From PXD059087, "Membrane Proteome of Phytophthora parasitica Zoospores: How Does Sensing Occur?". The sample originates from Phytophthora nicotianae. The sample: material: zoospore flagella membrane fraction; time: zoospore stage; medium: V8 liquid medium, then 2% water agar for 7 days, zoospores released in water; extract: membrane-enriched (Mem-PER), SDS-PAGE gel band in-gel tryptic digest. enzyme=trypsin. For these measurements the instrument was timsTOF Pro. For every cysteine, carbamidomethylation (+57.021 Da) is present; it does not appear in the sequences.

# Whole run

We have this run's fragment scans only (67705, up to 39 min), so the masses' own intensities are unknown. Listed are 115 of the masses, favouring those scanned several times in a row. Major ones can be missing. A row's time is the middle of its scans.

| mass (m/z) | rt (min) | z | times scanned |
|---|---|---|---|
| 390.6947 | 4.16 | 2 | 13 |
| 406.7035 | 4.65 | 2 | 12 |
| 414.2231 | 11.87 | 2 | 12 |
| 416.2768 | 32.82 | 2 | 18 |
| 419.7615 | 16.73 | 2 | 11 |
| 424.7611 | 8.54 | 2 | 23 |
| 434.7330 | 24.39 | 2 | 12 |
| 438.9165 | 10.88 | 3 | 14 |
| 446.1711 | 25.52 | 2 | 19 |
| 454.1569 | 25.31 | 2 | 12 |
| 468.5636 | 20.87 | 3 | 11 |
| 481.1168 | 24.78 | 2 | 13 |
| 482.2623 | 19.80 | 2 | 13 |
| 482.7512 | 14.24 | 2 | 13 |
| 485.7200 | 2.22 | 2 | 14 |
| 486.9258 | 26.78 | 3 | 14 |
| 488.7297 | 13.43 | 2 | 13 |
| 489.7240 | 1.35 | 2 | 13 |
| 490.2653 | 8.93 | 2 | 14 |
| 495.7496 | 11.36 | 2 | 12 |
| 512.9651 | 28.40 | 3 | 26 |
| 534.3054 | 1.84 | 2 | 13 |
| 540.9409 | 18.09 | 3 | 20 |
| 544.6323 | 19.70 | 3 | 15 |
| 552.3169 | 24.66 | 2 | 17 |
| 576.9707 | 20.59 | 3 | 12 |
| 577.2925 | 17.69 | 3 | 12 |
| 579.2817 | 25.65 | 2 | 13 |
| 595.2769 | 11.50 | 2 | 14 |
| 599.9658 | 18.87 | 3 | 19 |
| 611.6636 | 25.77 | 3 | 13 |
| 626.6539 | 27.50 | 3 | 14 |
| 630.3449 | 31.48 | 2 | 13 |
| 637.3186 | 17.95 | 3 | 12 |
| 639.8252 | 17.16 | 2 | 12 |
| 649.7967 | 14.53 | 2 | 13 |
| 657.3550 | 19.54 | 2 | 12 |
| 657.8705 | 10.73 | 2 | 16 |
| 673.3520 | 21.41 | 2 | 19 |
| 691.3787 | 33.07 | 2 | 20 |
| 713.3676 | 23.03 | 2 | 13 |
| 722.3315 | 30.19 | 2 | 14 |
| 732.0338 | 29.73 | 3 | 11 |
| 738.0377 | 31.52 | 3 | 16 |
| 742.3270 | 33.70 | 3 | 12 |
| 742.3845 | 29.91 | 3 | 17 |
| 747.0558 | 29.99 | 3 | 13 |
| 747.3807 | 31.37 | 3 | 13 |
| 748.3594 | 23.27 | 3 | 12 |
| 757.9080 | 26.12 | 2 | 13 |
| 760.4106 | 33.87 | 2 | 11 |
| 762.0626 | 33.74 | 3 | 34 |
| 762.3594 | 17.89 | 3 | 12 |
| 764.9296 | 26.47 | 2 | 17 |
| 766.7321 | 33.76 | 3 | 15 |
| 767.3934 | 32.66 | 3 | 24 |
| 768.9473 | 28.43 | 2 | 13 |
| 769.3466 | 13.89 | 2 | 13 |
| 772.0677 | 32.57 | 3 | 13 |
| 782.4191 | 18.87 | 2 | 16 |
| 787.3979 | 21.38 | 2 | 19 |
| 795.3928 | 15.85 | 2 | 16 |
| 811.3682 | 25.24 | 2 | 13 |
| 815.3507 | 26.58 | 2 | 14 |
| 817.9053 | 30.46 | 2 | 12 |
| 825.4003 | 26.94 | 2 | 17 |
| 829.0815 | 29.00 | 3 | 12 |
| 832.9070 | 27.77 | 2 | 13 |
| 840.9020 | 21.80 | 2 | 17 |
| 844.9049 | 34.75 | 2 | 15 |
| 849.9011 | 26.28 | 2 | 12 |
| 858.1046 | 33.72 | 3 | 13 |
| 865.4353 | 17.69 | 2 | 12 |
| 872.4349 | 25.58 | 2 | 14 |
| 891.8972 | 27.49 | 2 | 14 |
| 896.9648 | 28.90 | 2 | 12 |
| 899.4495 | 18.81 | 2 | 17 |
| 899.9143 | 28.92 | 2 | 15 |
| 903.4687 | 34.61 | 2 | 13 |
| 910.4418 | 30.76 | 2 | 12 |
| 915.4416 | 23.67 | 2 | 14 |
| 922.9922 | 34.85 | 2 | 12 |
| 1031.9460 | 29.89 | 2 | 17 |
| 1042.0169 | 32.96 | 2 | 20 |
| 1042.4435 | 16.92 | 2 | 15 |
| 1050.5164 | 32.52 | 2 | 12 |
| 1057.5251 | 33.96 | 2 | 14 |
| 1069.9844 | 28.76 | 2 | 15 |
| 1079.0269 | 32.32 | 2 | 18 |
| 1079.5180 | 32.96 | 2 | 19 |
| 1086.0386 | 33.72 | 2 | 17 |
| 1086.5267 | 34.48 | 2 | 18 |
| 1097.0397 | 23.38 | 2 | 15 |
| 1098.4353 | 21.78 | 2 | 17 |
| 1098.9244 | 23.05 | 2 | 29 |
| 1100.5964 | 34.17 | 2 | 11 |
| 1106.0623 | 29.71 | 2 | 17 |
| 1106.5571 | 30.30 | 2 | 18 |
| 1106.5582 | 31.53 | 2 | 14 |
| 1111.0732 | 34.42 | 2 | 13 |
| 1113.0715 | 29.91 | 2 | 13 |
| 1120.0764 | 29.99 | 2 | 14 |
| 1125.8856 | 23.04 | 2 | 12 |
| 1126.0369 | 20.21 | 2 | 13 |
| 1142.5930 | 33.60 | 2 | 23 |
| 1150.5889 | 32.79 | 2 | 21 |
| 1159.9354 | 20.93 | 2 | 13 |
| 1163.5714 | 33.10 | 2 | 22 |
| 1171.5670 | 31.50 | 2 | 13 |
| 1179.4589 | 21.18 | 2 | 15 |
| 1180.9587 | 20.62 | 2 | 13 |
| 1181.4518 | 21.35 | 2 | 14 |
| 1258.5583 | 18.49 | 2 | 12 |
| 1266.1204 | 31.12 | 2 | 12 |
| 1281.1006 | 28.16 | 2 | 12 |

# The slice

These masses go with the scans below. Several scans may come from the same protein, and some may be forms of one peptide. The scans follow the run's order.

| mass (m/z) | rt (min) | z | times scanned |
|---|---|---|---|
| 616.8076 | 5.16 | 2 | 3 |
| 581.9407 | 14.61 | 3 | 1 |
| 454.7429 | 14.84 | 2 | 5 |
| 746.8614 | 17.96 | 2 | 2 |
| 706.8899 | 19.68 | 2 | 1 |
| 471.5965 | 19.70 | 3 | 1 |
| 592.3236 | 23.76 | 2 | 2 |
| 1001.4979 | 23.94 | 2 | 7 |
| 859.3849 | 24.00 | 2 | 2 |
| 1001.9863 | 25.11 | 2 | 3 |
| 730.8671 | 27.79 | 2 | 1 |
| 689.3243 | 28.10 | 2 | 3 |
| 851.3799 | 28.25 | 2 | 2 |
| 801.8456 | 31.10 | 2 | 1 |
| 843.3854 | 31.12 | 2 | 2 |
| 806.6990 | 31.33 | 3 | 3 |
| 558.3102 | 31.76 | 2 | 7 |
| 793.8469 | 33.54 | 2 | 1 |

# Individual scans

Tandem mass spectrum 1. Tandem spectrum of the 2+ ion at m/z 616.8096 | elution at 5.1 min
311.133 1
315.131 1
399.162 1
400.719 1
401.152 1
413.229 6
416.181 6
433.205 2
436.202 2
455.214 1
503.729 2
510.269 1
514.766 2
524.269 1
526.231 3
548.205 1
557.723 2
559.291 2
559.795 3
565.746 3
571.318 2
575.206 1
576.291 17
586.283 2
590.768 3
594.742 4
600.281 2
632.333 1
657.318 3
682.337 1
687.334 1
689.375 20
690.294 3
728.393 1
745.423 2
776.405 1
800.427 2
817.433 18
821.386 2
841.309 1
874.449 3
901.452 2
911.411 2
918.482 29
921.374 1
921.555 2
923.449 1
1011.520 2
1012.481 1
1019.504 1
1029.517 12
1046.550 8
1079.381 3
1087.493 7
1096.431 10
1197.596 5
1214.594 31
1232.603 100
Fragment matches:
mz,ion
315.131,b3+
413.229,y3+
416.181,b4+
514.766,y8-H2O++
526.231,b5-H2O+
559.291,y9++
576.291,y4+
657.318,b6+
689.375,y5+
817.433,y6+
901.452,y7-NH3+
918.482,y7+
1029.517,y8-NH3+
1046.550,y8+
1232.603,parent+
Candidate: DAQTQLYTHR
Estimated confidence: 0.99

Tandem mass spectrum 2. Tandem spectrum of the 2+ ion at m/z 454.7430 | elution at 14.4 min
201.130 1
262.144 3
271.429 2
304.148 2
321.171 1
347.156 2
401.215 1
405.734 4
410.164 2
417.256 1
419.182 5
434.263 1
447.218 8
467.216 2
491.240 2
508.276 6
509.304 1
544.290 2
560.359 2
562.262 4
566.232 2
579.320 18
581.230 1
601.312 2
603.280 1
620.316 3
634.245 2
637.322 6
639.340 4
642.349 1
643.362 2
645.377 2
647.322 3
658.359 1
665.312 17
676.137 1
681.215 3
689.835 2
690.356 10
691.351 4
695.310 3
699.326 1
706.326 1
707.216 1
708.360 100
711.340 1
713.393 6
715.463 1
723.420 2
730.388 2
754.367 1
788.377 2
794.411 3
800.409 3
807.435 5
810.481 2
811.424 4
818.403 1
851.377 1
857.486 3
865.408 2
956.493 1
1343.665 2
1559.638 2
Fragment matches:
mz,ion
262.144,y2+
401.215,b4+
508.276,y4+
579.320,y5+
690.356,y6-H2O+
691.351,y6-NH3+
708.360,y6+
807.435,y7+
Candidate: TVEAFVDK
Estimated confidence: 0.99

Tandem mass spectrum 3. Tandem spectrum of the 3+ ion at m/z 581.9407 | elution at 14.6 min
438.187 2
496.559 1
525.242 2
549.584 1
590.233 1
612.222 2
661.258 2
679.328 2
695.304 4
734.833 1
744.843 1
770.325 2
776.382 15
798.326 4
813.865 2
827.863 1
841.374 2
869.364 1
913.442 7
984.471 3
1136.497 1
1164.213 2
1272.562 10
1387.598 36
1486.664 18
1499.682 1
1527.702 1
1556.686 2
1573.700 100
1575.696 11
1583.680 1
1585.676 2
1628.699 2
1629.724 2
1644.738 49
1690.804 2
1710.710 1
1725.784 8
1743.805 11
Fragment matches:
mz,ion
438.187,y3+
679.328,y5+
734.833,y12-H2O++
776.382,y6+
813.865,y14-H2O++
913.442,y7+
984.471,y8+
1272.562,y10+
1387.598,y11+
1486.664,y12+
1556.686,y13-NH3+
1573.700,y13+
1644.738,y14+
1743.805,parent+
Candidate: VASVDCQAHPQLCMK
Estimated confidence: 0.99

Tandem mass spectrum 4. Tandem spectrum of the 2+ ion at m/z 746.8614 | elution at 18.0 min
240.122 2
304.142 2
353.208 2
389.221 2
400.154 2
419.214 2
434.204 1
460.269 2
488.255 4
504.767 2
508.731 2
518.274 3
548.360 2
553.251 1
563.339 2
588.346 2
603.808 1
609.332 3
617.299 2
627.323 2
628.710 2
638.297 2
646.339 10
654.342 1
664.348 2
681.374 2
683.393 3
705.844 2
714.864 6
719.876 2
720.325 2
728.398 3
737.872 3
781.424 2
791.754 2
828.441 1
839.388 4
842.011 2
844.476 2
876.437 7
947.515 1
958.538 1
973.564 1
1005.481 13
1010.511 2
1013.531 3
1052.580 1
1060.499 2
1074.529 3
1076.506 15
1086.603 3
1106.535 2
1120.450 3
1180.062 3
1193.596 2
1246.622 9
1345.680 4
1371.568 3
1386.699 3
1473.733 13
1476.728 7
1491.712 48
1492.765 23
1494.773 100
Fragment matches:
mz,ion
419.214,y3+
488.255,b5+
518.274,y4+
617.299,b6+
646.339,y5+
664.348,y12-H2O++
683.393,y6-CH4SO+
714.864,parent-CH4SO++
737.872,parent-H2O++
876.437,y7+
1005.481,y8+
1074.529,b10+
1076.506,y9+
1246.622,y11+
1345.680,y12+
Candidate: M[Oxidation]VGLAEETQVM[Oxidation]PR
Estimated confidence: 0.99

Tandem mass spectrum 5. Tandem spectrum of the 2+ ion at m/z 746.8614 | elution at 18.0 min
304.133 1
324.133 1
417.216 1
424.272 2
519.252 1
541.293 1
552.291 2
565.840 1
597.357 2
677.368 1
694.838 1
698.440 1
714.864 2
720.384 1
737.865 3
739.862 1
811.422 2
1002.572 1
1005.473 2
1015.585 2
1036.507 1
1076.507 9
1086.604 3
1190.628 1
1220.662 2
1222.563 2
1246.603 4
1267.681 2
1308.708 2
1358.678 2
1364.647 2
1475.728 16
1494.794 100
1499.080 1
Same precursor as scan 4 and at about the same time. Recurring here: scan 4's y8+, y9+ and y11+.
Fragment matches:
mz,ion
304.133,b3+
417.216,b4+
714.864,parent-CH4SO++
737.865,parent-H2O++
1005.473,y8+
1076.507,y9+
1246.603,y11+
Candidate: M[Oxidation]VGLAEETQVM[Oxidation]PR
Estimated confidence: 0.90

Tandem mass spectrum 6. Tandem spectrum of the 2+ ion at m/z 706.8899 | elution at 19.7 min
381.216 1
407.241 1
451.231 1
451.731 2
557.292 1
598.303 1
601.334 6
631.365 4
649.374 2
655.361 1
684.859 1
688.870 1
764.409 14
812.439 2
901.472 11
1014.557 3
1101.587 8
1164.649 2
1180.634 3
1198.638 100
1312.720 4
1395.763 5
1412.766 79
Fragment matches:
mz,ion
381.216,b4-H2O+
451.231,y7++
598.303,internal-PSLHY
631.365,b6-H2O+
649.374,b6+
764.409,y6+
812.439,b7+
901.472,y7+
1014.557,y8+
1101.587,y9+
1180.634,y10-H2O+
1198.638,y10+
1412.766,parent+
Candidate: TLPSLHYGQQLR
Estimated confidence: 0.99

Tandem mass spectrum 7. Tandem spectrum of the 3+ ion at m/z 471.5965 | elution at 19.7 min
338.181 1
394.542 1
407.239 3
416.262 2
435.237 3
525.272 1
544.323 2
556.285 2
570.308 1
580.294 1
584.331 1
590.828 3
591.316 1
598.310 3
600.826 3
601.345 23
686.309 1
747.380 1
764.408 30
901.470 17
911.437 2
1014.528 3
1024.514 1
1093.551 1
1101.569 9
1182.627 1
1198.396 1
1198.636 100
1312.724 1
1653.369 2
Same neutral mass as scan 6, at another charge and at about the same time. Recurring here: that scan's y6+, y7+, y9+ and y10+.
Fragment matches:
mz,ion
338.181,internal-SLH
416.262,y3+
435.237,b8++
544.323,y4+
591.316,y10-NH3++
601.345,y5+
747.380,y6-NH3+
764.408,y6+
901.470,y7+
1101.569,y9+
1198.636,y10+
Candidate: TLPSLHYGQQLR
Estimated confidence: 0.99

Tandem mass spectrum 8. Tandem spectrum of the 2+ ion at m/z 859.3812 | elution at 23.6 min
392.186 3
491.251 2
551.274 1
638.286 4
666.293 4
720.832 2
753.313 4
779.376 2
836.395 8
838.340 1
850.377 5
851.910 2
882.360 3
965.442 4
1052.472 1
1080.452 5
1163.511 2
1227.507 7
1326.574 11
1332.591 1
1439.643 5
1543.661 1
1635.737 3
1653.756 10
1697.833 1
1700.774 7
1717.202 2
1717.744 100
Fragment matches:
mz,ion
392.186,b3+
491.251,b4+
551.274,y4+
638.286,b5+
666.293,y5+
753.313,b6+
779.376,y6+
836.395,y7+
850.377,parent-H2O++
882.360,b7+
965.442,y8+
1052.472,b9+
1080.452,y9+
1163.511,y10-CH4SO+
1227.507,y10+
1326.574,y11+
1439.643,y12+
1543.661,b13+
1717.744,parent+
Candidate: YDIVM[Oxidation]DEGLDQTM[Oxidation]R
Estimated confidence: 0.99

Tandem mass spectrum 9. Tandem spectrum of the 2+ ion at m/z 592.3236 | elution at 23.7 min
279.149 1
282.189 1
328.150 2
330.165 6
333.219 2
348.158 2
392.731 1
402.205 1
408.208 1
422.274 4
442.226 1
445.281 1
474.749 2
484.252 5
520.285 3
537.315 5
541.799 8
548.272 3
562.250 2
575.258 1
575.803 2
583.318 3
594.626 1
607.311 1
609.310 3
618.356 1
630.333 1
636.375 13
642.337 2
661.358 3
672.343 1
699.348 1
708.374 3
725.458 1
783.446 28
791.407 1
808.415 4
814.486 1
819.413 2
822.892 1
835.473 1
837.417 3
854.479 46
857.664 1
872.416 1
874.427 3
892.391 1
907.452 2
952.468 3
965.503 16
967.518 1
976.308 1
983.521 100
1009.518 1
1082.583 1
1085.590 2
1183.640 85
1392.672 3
Compared with scan 2, the neutral mass is about 275.16 Da heavier. Moved by the same mass: scan 2's y4+ to 783.446 (y6+ here), y5+ to 854.479 (y7+ here), y6+ to 983.521 (y8+ here), y7+ to 1082.583 (y9+ here).
Fragment matches:
mz,ion
330.165,b3+
348.158,internal-EAF
422.274,y3+
520.285,y4-NH3+
541.799,y9++
548.272,b5+
583.318,parent-H2O++
618.356,y5-H2O+
636.375,y5+
783.446,y6+
854.479,y7+
965.503,y8-H2O+
983.521,y8+
1082.583,y9+
1183.640,parent+
Candidate: TVEAFVDKFK
Estimated confidence: 0.99

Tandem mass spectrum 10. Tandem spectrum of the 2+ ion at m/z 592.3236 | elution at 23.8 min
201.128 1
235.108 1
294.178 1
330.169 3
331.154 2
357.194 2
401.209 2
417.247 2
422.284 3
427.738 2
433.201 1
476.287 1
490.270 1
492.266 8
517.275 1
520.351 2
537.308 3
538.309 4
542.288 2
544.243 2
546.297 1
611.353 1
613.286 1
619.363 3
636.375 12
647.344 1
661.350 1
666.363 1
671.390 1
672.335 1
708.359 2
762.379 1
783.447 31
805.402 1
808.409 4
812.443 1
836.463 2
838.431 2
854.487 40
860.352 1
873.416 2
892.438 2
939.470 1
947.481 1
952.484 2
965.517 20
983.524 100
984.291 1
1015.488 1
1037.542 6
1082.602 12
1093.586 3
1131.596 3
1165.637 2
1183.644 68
The same precursor as scan 9 and at about the same time. Recurring here: that scan's b3+, y3+, y5+, y6+, y7+, y8+ and y9+.
Fragment matches:
mz,ion
201.128,b2+
294.178,y2+
330.169,b3+
401.209,b4+
422.284,y3+
427.738,y7++
490.270,internal-FVDK
492.266,y8++
537.308,y4+
619.363,y5-NH3+
636.375,y5+
647.344,b6+
762.379,b7+
783.447,y6+
836.463,y7-H2O+
854.487,y7+
965.517,y8-H2O+
983.524,y8+
1037.542,b9+
1082.602,y9+
1183.644,parent+
Candidate: TVEAFVDKFK
Estimated confidence: 0.99

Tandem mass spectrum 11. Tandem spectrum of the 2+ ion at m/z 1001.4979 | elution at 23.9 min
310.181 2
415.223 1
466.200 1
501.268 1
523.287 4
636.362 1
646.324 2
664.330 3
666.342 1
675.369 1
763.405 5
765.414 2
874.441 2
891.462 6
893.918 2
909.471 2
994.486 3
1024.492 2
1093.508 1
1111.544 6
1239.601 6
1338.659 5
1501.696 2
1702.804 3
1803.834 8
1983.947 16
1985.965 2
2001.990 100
Fragment matches:
mz,ion
310.181,y2+
501.268,b5+
523.287,y4+
636.362,y5+
646.324,b6-H2O+
664.330,b6+
763.405,b7+
765.414,y6+
874.441,b8-NH3+
891.462,b8+
893.918,y16-NH3++
909.471,y8+
1024.492,y9+
1093.508,b10+
1111.544,y10+
1239.601,y11+
1338.659,y12+
1501.696,y13+
1702.804,y15+
1803.834,y16+
2001.990,parent+
Candidate: VVTNSYVQSDGSEINVYK
Estimated confidence: 0.99

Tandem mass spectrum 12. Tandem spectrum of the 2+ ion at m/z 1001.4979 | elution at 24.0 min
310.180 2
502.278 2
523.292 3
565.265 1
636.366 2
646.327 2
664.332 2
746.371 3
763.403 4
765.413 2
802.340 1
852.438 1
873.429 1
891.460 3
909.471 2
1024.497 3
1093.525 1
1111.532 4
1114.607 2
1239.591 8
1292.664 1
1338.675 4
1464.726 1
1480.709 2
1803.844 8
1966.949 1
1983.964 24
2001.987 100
Same precursor as scan 11 and at about the same time. The peaks in common include scan 11's y5+, y6+, y8+, y9+, y10+, y11+, y12+ and y16+.
Fragment matches:
mz,ion
310.180,y2+
523.292,y4+
636.366,y5+
646.327,b6-H2O+
664.332,b6+
746.371,b7-NH3+
763.403,b7+
765.413,y6+
852.438,y7+
891.460,b8+
909.471,y8+
1024.497,y9+
1093.525,b10+
1111.532,y10+
1239.591,y11+
1338.675,y12+
1803.844,y16+
2001.987,parent+
Candidate: VVTNSYVQSDGSEINVYK
Estimated confidence: 0.99

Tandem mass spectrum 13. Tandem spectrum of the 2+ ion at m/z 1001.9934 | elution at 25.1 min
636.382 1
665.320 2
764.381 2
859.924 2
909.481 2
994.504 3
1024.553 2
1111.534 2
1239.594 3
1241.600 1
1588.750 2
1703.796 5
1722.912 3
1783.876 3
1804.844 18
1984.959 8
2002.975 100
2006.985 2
Against scan 11, the neutral mass is about 0.99 Da heavier. Shared peaks include scan 11's y8+, y10+ and y11+. Moved by the same mass: scan 11's b6+ to 665.320, b7+ to 764.381, y15+ to 1703.796, y16+ to 1804.844.
Fragment matches:
mz,ion
636.382,y5+
665.320,b6+
764.381,b7+
909.481,y8+
1111.534,y10+
1239.594,y11+
1588.750,y14+
1703.796,y15+
1804.844,y16+
2002.975,parent+
Candidate: VVTN[Deamidated]SYVQSDGSEINVYK
Estimated confidence: 0.90

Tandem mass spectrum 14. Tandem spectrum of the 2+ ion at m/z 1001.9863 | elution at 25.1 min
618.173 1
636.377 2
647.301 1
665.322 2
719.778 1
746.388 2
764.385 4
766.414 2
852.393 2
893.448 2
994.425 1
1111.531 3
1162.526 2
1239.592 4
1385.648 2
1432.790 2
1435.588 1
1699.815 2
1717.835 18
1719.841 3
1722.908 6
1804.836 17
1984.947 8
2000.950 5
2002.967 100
Same precursor as scan 13 and at about the same time. Shared peaks include scan 13's b6+, b7+, y5+, y10+, y11+ and y16+.
Fragment matches:
mz,ion
636.377,y5+
647.301,b6-H2O+
665.322,b6+
764.385,b7+
852.393,y15++
1111.531,y10+
1239.592,y11+
1804.836,y16+
2002.967,parent+
Candidate: VVTN[Deamidated]SYVQSDGSEINVYK
Estimated confidence: 0.85

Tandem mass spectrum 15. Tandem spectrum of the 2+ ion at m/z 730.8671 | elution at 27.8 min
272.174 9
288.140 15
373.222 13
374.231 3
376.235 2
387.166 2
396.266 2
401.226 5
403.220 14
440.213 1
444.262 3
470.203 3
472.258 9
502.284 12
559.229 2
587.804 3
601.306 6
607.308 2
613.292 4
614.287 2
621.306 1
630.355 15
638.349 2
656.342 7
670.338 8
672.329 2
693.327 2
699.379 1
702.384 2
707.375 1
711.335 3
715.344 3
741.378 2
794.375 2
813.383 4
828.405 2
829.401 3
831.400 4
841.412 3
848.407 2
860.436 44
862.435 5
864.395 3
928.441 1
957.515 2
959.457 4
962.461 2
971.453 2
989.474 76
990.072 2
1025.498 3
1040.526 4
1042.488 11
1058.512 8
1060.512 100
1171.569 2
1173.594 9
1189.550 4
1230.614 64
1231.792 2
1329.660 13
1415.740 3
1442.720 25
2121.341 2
Fragment matches:
mz,ion
272.174,y2+
288.140,b3+
401.226,b4+
403.220,y3+
472.258,b5+
502.284,y4+
601.306,b6+
607.308,y11-NH3++
630.355,y5+
656.342,y12-H2O++
813.383,b8-H2O+
831.400,b8+
860.436,y7+
959.457,b9+
971.453,y8-H2O+
989.474,y8+
1040.526,b10-H2O+
1042.488,y9-H2O+
1058.512,b10+
1060.512,y9+
1171.569,b11-H2O+
1173.594,y10+
1189.550,b11+
1230.614,y11+
1329.660,y12+
Candidate: MVGLAEETQVMPR
Estimated confidence: 0.95

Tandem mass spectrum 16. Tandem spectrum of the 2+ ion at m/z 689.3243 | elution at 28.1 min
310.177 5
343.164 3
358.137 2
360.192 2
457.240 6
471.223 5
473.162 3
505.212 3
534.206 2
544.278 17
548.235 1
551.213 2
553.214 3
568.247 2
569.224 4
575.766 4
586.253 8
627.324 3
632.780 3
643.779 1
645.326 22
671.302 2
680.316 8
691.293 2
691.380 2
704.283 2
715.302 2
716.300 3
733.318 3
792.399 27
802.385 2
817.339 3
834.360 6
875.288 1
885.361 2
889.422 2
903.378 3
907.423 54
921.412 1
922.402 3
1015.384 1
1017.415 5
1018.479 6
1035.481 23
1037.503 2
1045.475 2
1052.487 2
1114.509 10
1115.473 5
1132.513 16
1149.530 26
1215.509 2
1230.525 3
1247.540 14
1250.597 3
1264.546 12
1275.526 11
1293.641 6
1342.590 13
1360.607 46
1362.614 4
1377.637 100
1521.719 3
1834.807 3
Fragment matches:
mz,ion
310.177,y2+
343.164,b3+
358.137,internal-DNQ
457.240,y3+
471.223,b4+
473.162,internal-DNQD
544.278,y4+
568.247,b5-H2O+
569.224,b5-NH3+
586.253,b5+
627.324,y5-H2O+
632.780,y10++
645.326,y5+
680.316,parent-H2O++
715.302,b6-H2O+
716.300,b6-NH3+
733.318,b6+
792.399,y6+
817.339,b7-NH3+
834.360,b7+
889.422,y7-H2O+
903.378,b8-H2O+
907.423,y7+
921.412,b8+
1035.481,y8+
1132.513,y9-NH3+
1149.530,y9+
1247.540,y10-NH3+
1264.546,y10+
1377.637,parent+
Candidate: LDNQDFTSFYK
Estimated confidence: 0.99

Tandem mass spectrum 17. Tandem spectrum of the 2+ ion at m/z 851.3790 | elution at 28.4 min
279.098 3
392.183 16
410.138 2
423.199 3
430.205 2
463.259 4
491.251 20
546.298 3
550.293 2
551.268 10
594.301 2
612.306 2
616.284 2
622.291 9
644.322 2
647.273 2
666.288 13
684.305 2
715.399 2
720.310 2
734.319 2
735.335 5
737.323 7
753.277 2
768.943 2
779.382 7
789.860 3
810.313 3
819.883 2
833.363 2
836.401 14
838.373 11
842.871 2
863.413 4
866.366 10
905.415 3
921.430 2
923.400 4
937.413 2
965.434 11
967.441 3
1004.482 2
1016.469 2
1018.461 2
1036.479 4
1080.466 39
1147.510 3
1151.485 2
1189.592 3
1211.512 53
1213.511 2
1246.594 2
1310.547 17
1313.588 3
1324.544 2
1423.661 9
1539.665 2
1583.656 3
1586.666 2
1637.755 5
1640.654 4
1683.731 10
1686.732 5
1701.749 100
Against scan 8, the neutral mass is about 16.00 Da lighter. Shared peaks include scan 8's b3+, b4+, y4+, y5+, y6+, y7+, y8+ and y9+. Moved by the same mass: that scan's b5+ to 622.291, b6+ to 737.323, b7+ to 866.366, b9+ to 1036.479, y10+ to 1211.512.
Fragment matches:
mz,ion
279.098,b2+
392.183,b3+
423.199,y3+
463.259,a4+
491.251,b4+
551.268,y4+
594.301,a5+
622.291,b5+
647.273,y11-NH3++
666.288,y5+
737.323,b6+
779.382,y6+
836.401,y7+
838.373,a7+
842.871,parent-NH3++
866.366,b7+
965.434,y8+
1016.469,y9-CH4SO+
1018.461,b9-H2O+
1036.479,b9+
1080.466,y9+
1147.510,y10-CH4SO+
1151.485,b10+
1211.512,y10+
1310.547,y11+
1423.661,y12+
1701.749,parent+
Candidate: YDIVMDEGLDQTM[Oxidation]R
Estimated confidence: 0.99

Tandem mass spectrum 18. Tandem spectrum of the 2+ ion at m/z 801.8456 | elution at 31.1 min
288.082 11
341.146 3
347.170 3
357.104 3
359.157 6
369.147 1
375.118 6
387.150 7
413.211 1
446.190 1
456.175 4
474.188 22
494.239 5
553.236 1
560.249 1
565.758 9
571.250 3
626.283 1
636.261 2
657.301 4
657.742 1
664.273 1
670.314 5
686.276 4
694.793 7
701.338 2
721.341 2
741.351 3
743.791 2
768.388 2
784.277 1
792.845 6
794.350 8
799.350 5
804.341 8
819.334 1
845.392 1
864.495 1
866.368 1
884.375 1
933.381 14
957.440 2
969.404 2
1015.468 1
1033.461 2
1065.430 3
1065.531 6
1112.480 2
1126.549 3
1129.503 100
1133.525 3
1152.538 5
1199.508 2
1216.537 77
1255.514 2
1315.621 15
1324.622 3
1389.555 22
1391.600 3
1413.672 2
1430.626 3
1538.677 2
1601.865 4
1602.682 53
Fragment matches:
mz,ion
288.082,b3+
347.170,y3+
359.157,a4+
369.147,b4-H2O+
387.150,b4+
446.190,a5+
456.175,b5-H2O+
474.188,b5+
494.239,y4+
553.236,b6-H2O+
657.301,y5+
670.314,b7+
792.845,parent-H2O++
799.350,b8+
804.341,y6+
933.381,y7+
1112.480,y9-NH3+
1129.503,y9+
1152.538,y10-CH4SO+
1199.508,y10-NH3+
1216.537,y10+
1315.621,y11+
1430.626,y12+
1602.682,parent+
Candidate: DGDVSPVEM[Oxidation]YFGDR
Estimated confidence: 0.99

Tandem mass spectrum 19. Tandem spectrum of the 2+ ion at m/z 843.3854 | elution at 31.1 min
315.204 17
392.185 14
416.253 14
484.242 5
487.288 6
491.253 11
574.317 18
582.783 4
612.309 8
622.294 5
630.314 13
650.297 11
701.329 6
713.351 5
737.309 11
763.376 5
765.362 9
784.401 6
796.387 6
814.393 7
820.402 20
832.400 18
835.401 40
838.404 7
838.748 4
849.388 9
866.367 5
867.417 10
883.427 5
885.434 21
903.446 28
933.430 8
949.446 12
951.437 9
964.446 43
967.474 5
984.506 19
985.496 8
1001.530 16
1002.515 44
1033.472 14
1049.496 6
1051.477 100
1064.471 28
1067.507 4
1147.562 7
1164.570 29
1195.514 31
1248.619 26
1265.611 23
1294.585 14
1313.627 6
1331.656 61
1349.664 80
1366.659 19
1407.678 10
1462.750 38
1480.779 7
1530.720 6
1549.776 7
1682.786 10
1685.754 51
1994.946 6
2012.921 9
Compared with scan 17, this peptide measures about 15.99 Da lighter. Shared peaks include that scan's b3+, b4+, b5+ and b7+. Moved by the same mass: that scan's y5+ to 650.297, y7+ to 820.402, y8+ to 949.446, y9+ to 1064.471, y10+ to 1195.514.
Fragment matches:
mz,ion
392.185,b3+
491.253,b4+
622.294,b5+
650.297,y5+
763.376,y6+
820.402,y7+
866.367,b7+
949.446,y8+
1064.471,y9+
1195.514,y10+
1294.585,y11+
1407.678,y12+
1685.754,parent+
Candidate: YDIVMDEGLDQTMR
Estimated confidence: 0.99

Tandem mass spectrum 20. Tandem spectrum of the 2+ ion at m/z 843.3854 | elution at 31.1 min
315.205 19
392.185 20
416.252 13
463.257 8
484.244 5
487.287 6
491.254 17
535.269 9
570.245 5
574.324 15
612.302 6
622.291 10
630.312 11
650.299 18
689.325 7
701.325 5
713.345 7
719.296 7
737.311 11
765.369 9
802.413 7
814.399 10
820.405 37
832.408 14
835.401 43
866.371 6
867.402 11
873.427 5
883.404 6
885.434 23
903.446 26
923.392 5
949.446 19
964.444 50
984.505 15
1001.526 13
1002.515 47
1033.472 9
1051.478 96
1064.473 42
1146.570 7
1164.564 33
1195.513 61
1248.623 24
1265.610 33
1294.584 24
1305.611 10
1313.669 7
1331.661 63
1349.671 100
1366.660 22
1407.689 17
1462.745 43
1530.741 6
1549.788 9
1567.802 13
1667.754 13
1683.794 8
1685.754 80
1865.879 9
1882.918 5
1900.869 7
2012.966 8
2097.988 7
The same precursor as scan 19 and at about the same time. Shared peaks include that scan's b7+, y5+, y7+, y8+, y9+, y10+, y11+ and y12+.
Fragment matches:
mz,ion
392.185,b3+
463.257,a4+
491.254,b4+
535.269,y4+
622.291,b5+
650.299,y5+
737.311,b6+
820.405,y7+
866.371,b7+
923.392,b8+
949.446,y8+
1064.473,y9+
1195.513,y10+
1294.584,y11+
1407.689,y12+
1685.754,parent+
Candidate: YDIVMDEGLDQTMR
Estimated confidence: 0.99

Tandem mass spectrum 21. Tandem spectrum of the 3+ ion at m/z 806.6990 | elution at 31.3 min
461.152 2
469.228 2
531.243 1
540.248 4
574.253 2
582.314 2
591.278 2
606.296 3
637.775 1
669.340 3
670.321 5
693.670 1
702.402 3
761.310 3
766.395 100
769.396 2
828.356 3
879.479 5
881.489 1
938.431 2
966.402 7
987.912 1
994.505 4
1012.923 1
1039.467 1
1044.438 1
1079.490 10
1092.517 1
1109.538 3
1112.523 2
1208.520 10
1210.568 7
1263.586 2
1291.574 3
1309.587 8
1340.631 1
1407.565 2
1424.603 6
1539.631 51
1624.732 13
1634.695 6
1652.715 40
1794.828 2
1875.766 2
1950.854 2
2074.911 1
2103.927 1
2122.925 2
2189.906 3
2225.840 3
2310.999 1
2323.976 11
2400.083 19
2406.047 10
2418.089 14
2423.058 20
Fragment matches:
mz,ion
461.152,internal-ETDD
469.228,y3+
531.243,b9-H2O++
540.248,b9++
582.314,y4+
669.340,y5+
670.321,y11++
702.402,y6-CH4SO+
761.310,b13-H2O++
766.395,y6+
879.479,y7+
966.402,b8+
994.505,y8+
1079.490,b9+
1092.517,y9-NH3+
1109.538,y9+
1208.520,b10+
1210.568,y10+
1291.574,b11-H2O+
1309.587,b11+
1407.565,b12-NH3+
1424.603,b12+
1539.631,b13+
1634.695,b14-H2O+
1652.715,b14+
2418.089,parent+
Candidate: YTAHSNEYLETDDLPSIM[Oxidation]FR
Estimated confidence: 0.99

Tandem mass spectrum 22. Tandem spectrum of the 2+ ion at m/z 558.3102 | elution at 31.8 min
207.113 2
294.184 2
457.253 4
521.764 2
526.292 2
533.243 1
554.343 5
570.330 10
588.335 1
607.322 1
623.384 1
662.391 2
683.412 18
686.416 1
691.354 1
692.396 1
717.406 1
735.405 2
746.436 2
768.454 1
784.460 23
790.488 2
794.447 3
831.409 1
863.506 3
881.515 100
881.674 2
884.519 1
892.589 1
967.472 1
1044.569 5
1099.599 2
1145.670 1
Fragment matches:
mz,ion
207.113,a2+
570.330,y4+
683.412,y5+
735.405,internal-PTILFY
784.460,y6+
863.506,y7-H2O+
881.515,y7+
1044.569,y8+
Candidate: AYPTILFYK
Estimated confidence: 0.99

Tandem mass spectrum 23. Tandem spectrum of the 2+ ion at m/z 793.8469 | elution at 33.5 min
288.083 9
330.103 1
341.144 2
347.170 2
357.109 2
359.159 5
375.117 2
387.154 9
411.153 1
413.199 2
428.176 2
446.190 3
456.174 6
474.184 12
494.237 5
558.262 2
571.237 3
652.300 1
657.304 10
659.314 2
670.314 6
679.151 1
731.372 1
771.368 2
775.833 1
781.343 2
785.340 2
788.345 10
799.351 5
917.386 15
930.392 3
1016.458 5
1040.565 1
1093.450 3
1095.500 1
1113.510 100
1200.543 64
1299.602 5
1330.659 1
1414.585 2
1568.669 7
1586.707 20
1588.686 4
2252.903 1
Relative to scan 18, this peptide measures about 16.00 Da lighter. Shared peaks include scan 18's b3+, b4+, b5+, b7+, b8+, y3+, y4+ and y5+. Shifted by that mass: scan 18's y6+ to 788.345, y7+ to 917.386, y9+ to 1113.510, y10+ to 1200.543, y11+ to 1299.602.
Fragment matches:
mz,ion
288.083,b3+
347.170,y3+
359.159,a4+
387.154,b4+
446.190,a5+
456.174,b5-H2O+
474.184,b5+
494.237,y4+
571.237,b6+
652.300,b7-H2O+
657.304,y5+
670.314,b7+
781.343,b8-H2O+
785.340,parent-NH3++
788.345,y6+
799.351,b8+
917.386,y7+
930.392,b9+
1016.458,y8+
1093.450,b10+
1095.500,y9-H2O+
1113.510,y9+
1200.543,y10+
1299.602,y11+
Candidate: DGDVSPVEMYFGDR
Estimated confidence: 0.99

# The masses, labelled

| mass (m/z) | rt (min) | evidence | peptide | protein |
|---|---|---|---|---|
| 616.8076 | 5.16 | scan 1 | DAQTQLYTHR | Disulfide-isomerase 5-4 protein (A0A0W8B5L3) |
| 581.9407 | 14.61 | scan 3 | VASVDCQAHPQLCMK | Disulfide-isomerase 5-4 protein (A0A0W8B5L3) |
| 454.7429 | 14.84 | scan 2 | TVEAFVDK | Disulfide-isomerase 5-4 protein (A0A0W8B5L3) |
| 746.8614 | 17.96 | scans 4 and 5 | M[Oxidation]VGLAEETQVM[Oxidation]PR | Disulfide-isomerase 5-4 protein (A0A0W8B5L3) |
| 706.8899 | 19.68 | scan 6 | TLPSLHYGQQLR | Disulfide-isomerase 5-4 protein (A0A0W8B5L3) |
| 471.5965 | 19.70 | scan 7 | TLPSLHYGQQLR | Disulfide-isomerase 5-4 protein (A0A0W8B5L3) |
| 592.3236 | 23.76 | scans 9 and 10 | TVEAFVDKFK | Disulfide-isomerase 5-4 protein (A0A0W8B5L3) |
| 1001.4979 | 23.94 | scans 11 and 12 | VVTNSYVQSDGSEINVYK | Disulfide-isomerase 5-4 protein (A0A0W8B5L3) |
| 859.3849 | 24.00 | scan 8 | YDIVM[Oxidation]DEGLDQTM[Oxidation]R | Disulfide-isomerase 5-4 protein (A0A0W8B5L3) |
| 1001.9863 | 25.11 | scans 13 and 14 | VVTN[Deamidated]SYVQSDGSEINVYK | Disulfide-isomerase 5-4 protein (A0A0W8B5L3) |
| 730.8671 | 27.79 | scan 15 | MVGLAEETQVMPR | Disulfide-isomerase 5-4 protein (A0A0W8B5L3) |
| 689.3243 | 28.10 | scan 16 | LDNQDFTSFYK | Disulfide-isomerase 5-4 protein (A0A0W8B5L3) |
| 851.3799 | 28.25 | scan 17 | YDIVMDEGLDQTM[Oxidation]R | Disulfide-isomerase 5-4 protein (A0A0W8B5L3) |
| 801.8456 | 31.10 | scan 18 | DGDVSPVEM[Oxidation]YFGDR | Disulfide-isomerase 5-4 protein (A0A0W8B5L3) |
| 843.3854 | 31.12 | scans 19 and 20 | YDIVMDEGLDQTMR | Disulfide-isomerase 5-4 protein (A0A0W8B5L3) |
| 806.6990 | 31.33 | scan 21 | YTAHSNEYLETDDLPSIM[Oxidation]FR | Disulfide-isomerase 5-4 protein (A0A0W8B5L3) |
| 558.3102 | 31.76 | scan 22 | AYPTILFYK | Disulfide-isomerase 5-4 protein (A0A0W8B5L3) |
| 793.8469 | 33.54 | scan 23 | DGDVSPVEMYFGDR | Disulfide-isomerase 5-4 protein (A0A0W8B5L3) |

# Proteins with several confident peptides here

- Scans 1, 2, 3, 4, 5, 6, 7, 8, 9, 10, 11, 12, 13, 14, 15, 16, 17, 18, 19, 20, 21, 22 and 23: 12 peptides of Disulfide-isomerase 5-4 protein (AM587_10016182, A0A0W8B5L3). These scans cover residues 56-69, 114-126, 186-212, 217-249, 348-368 and 378-415 of its 1499 residues.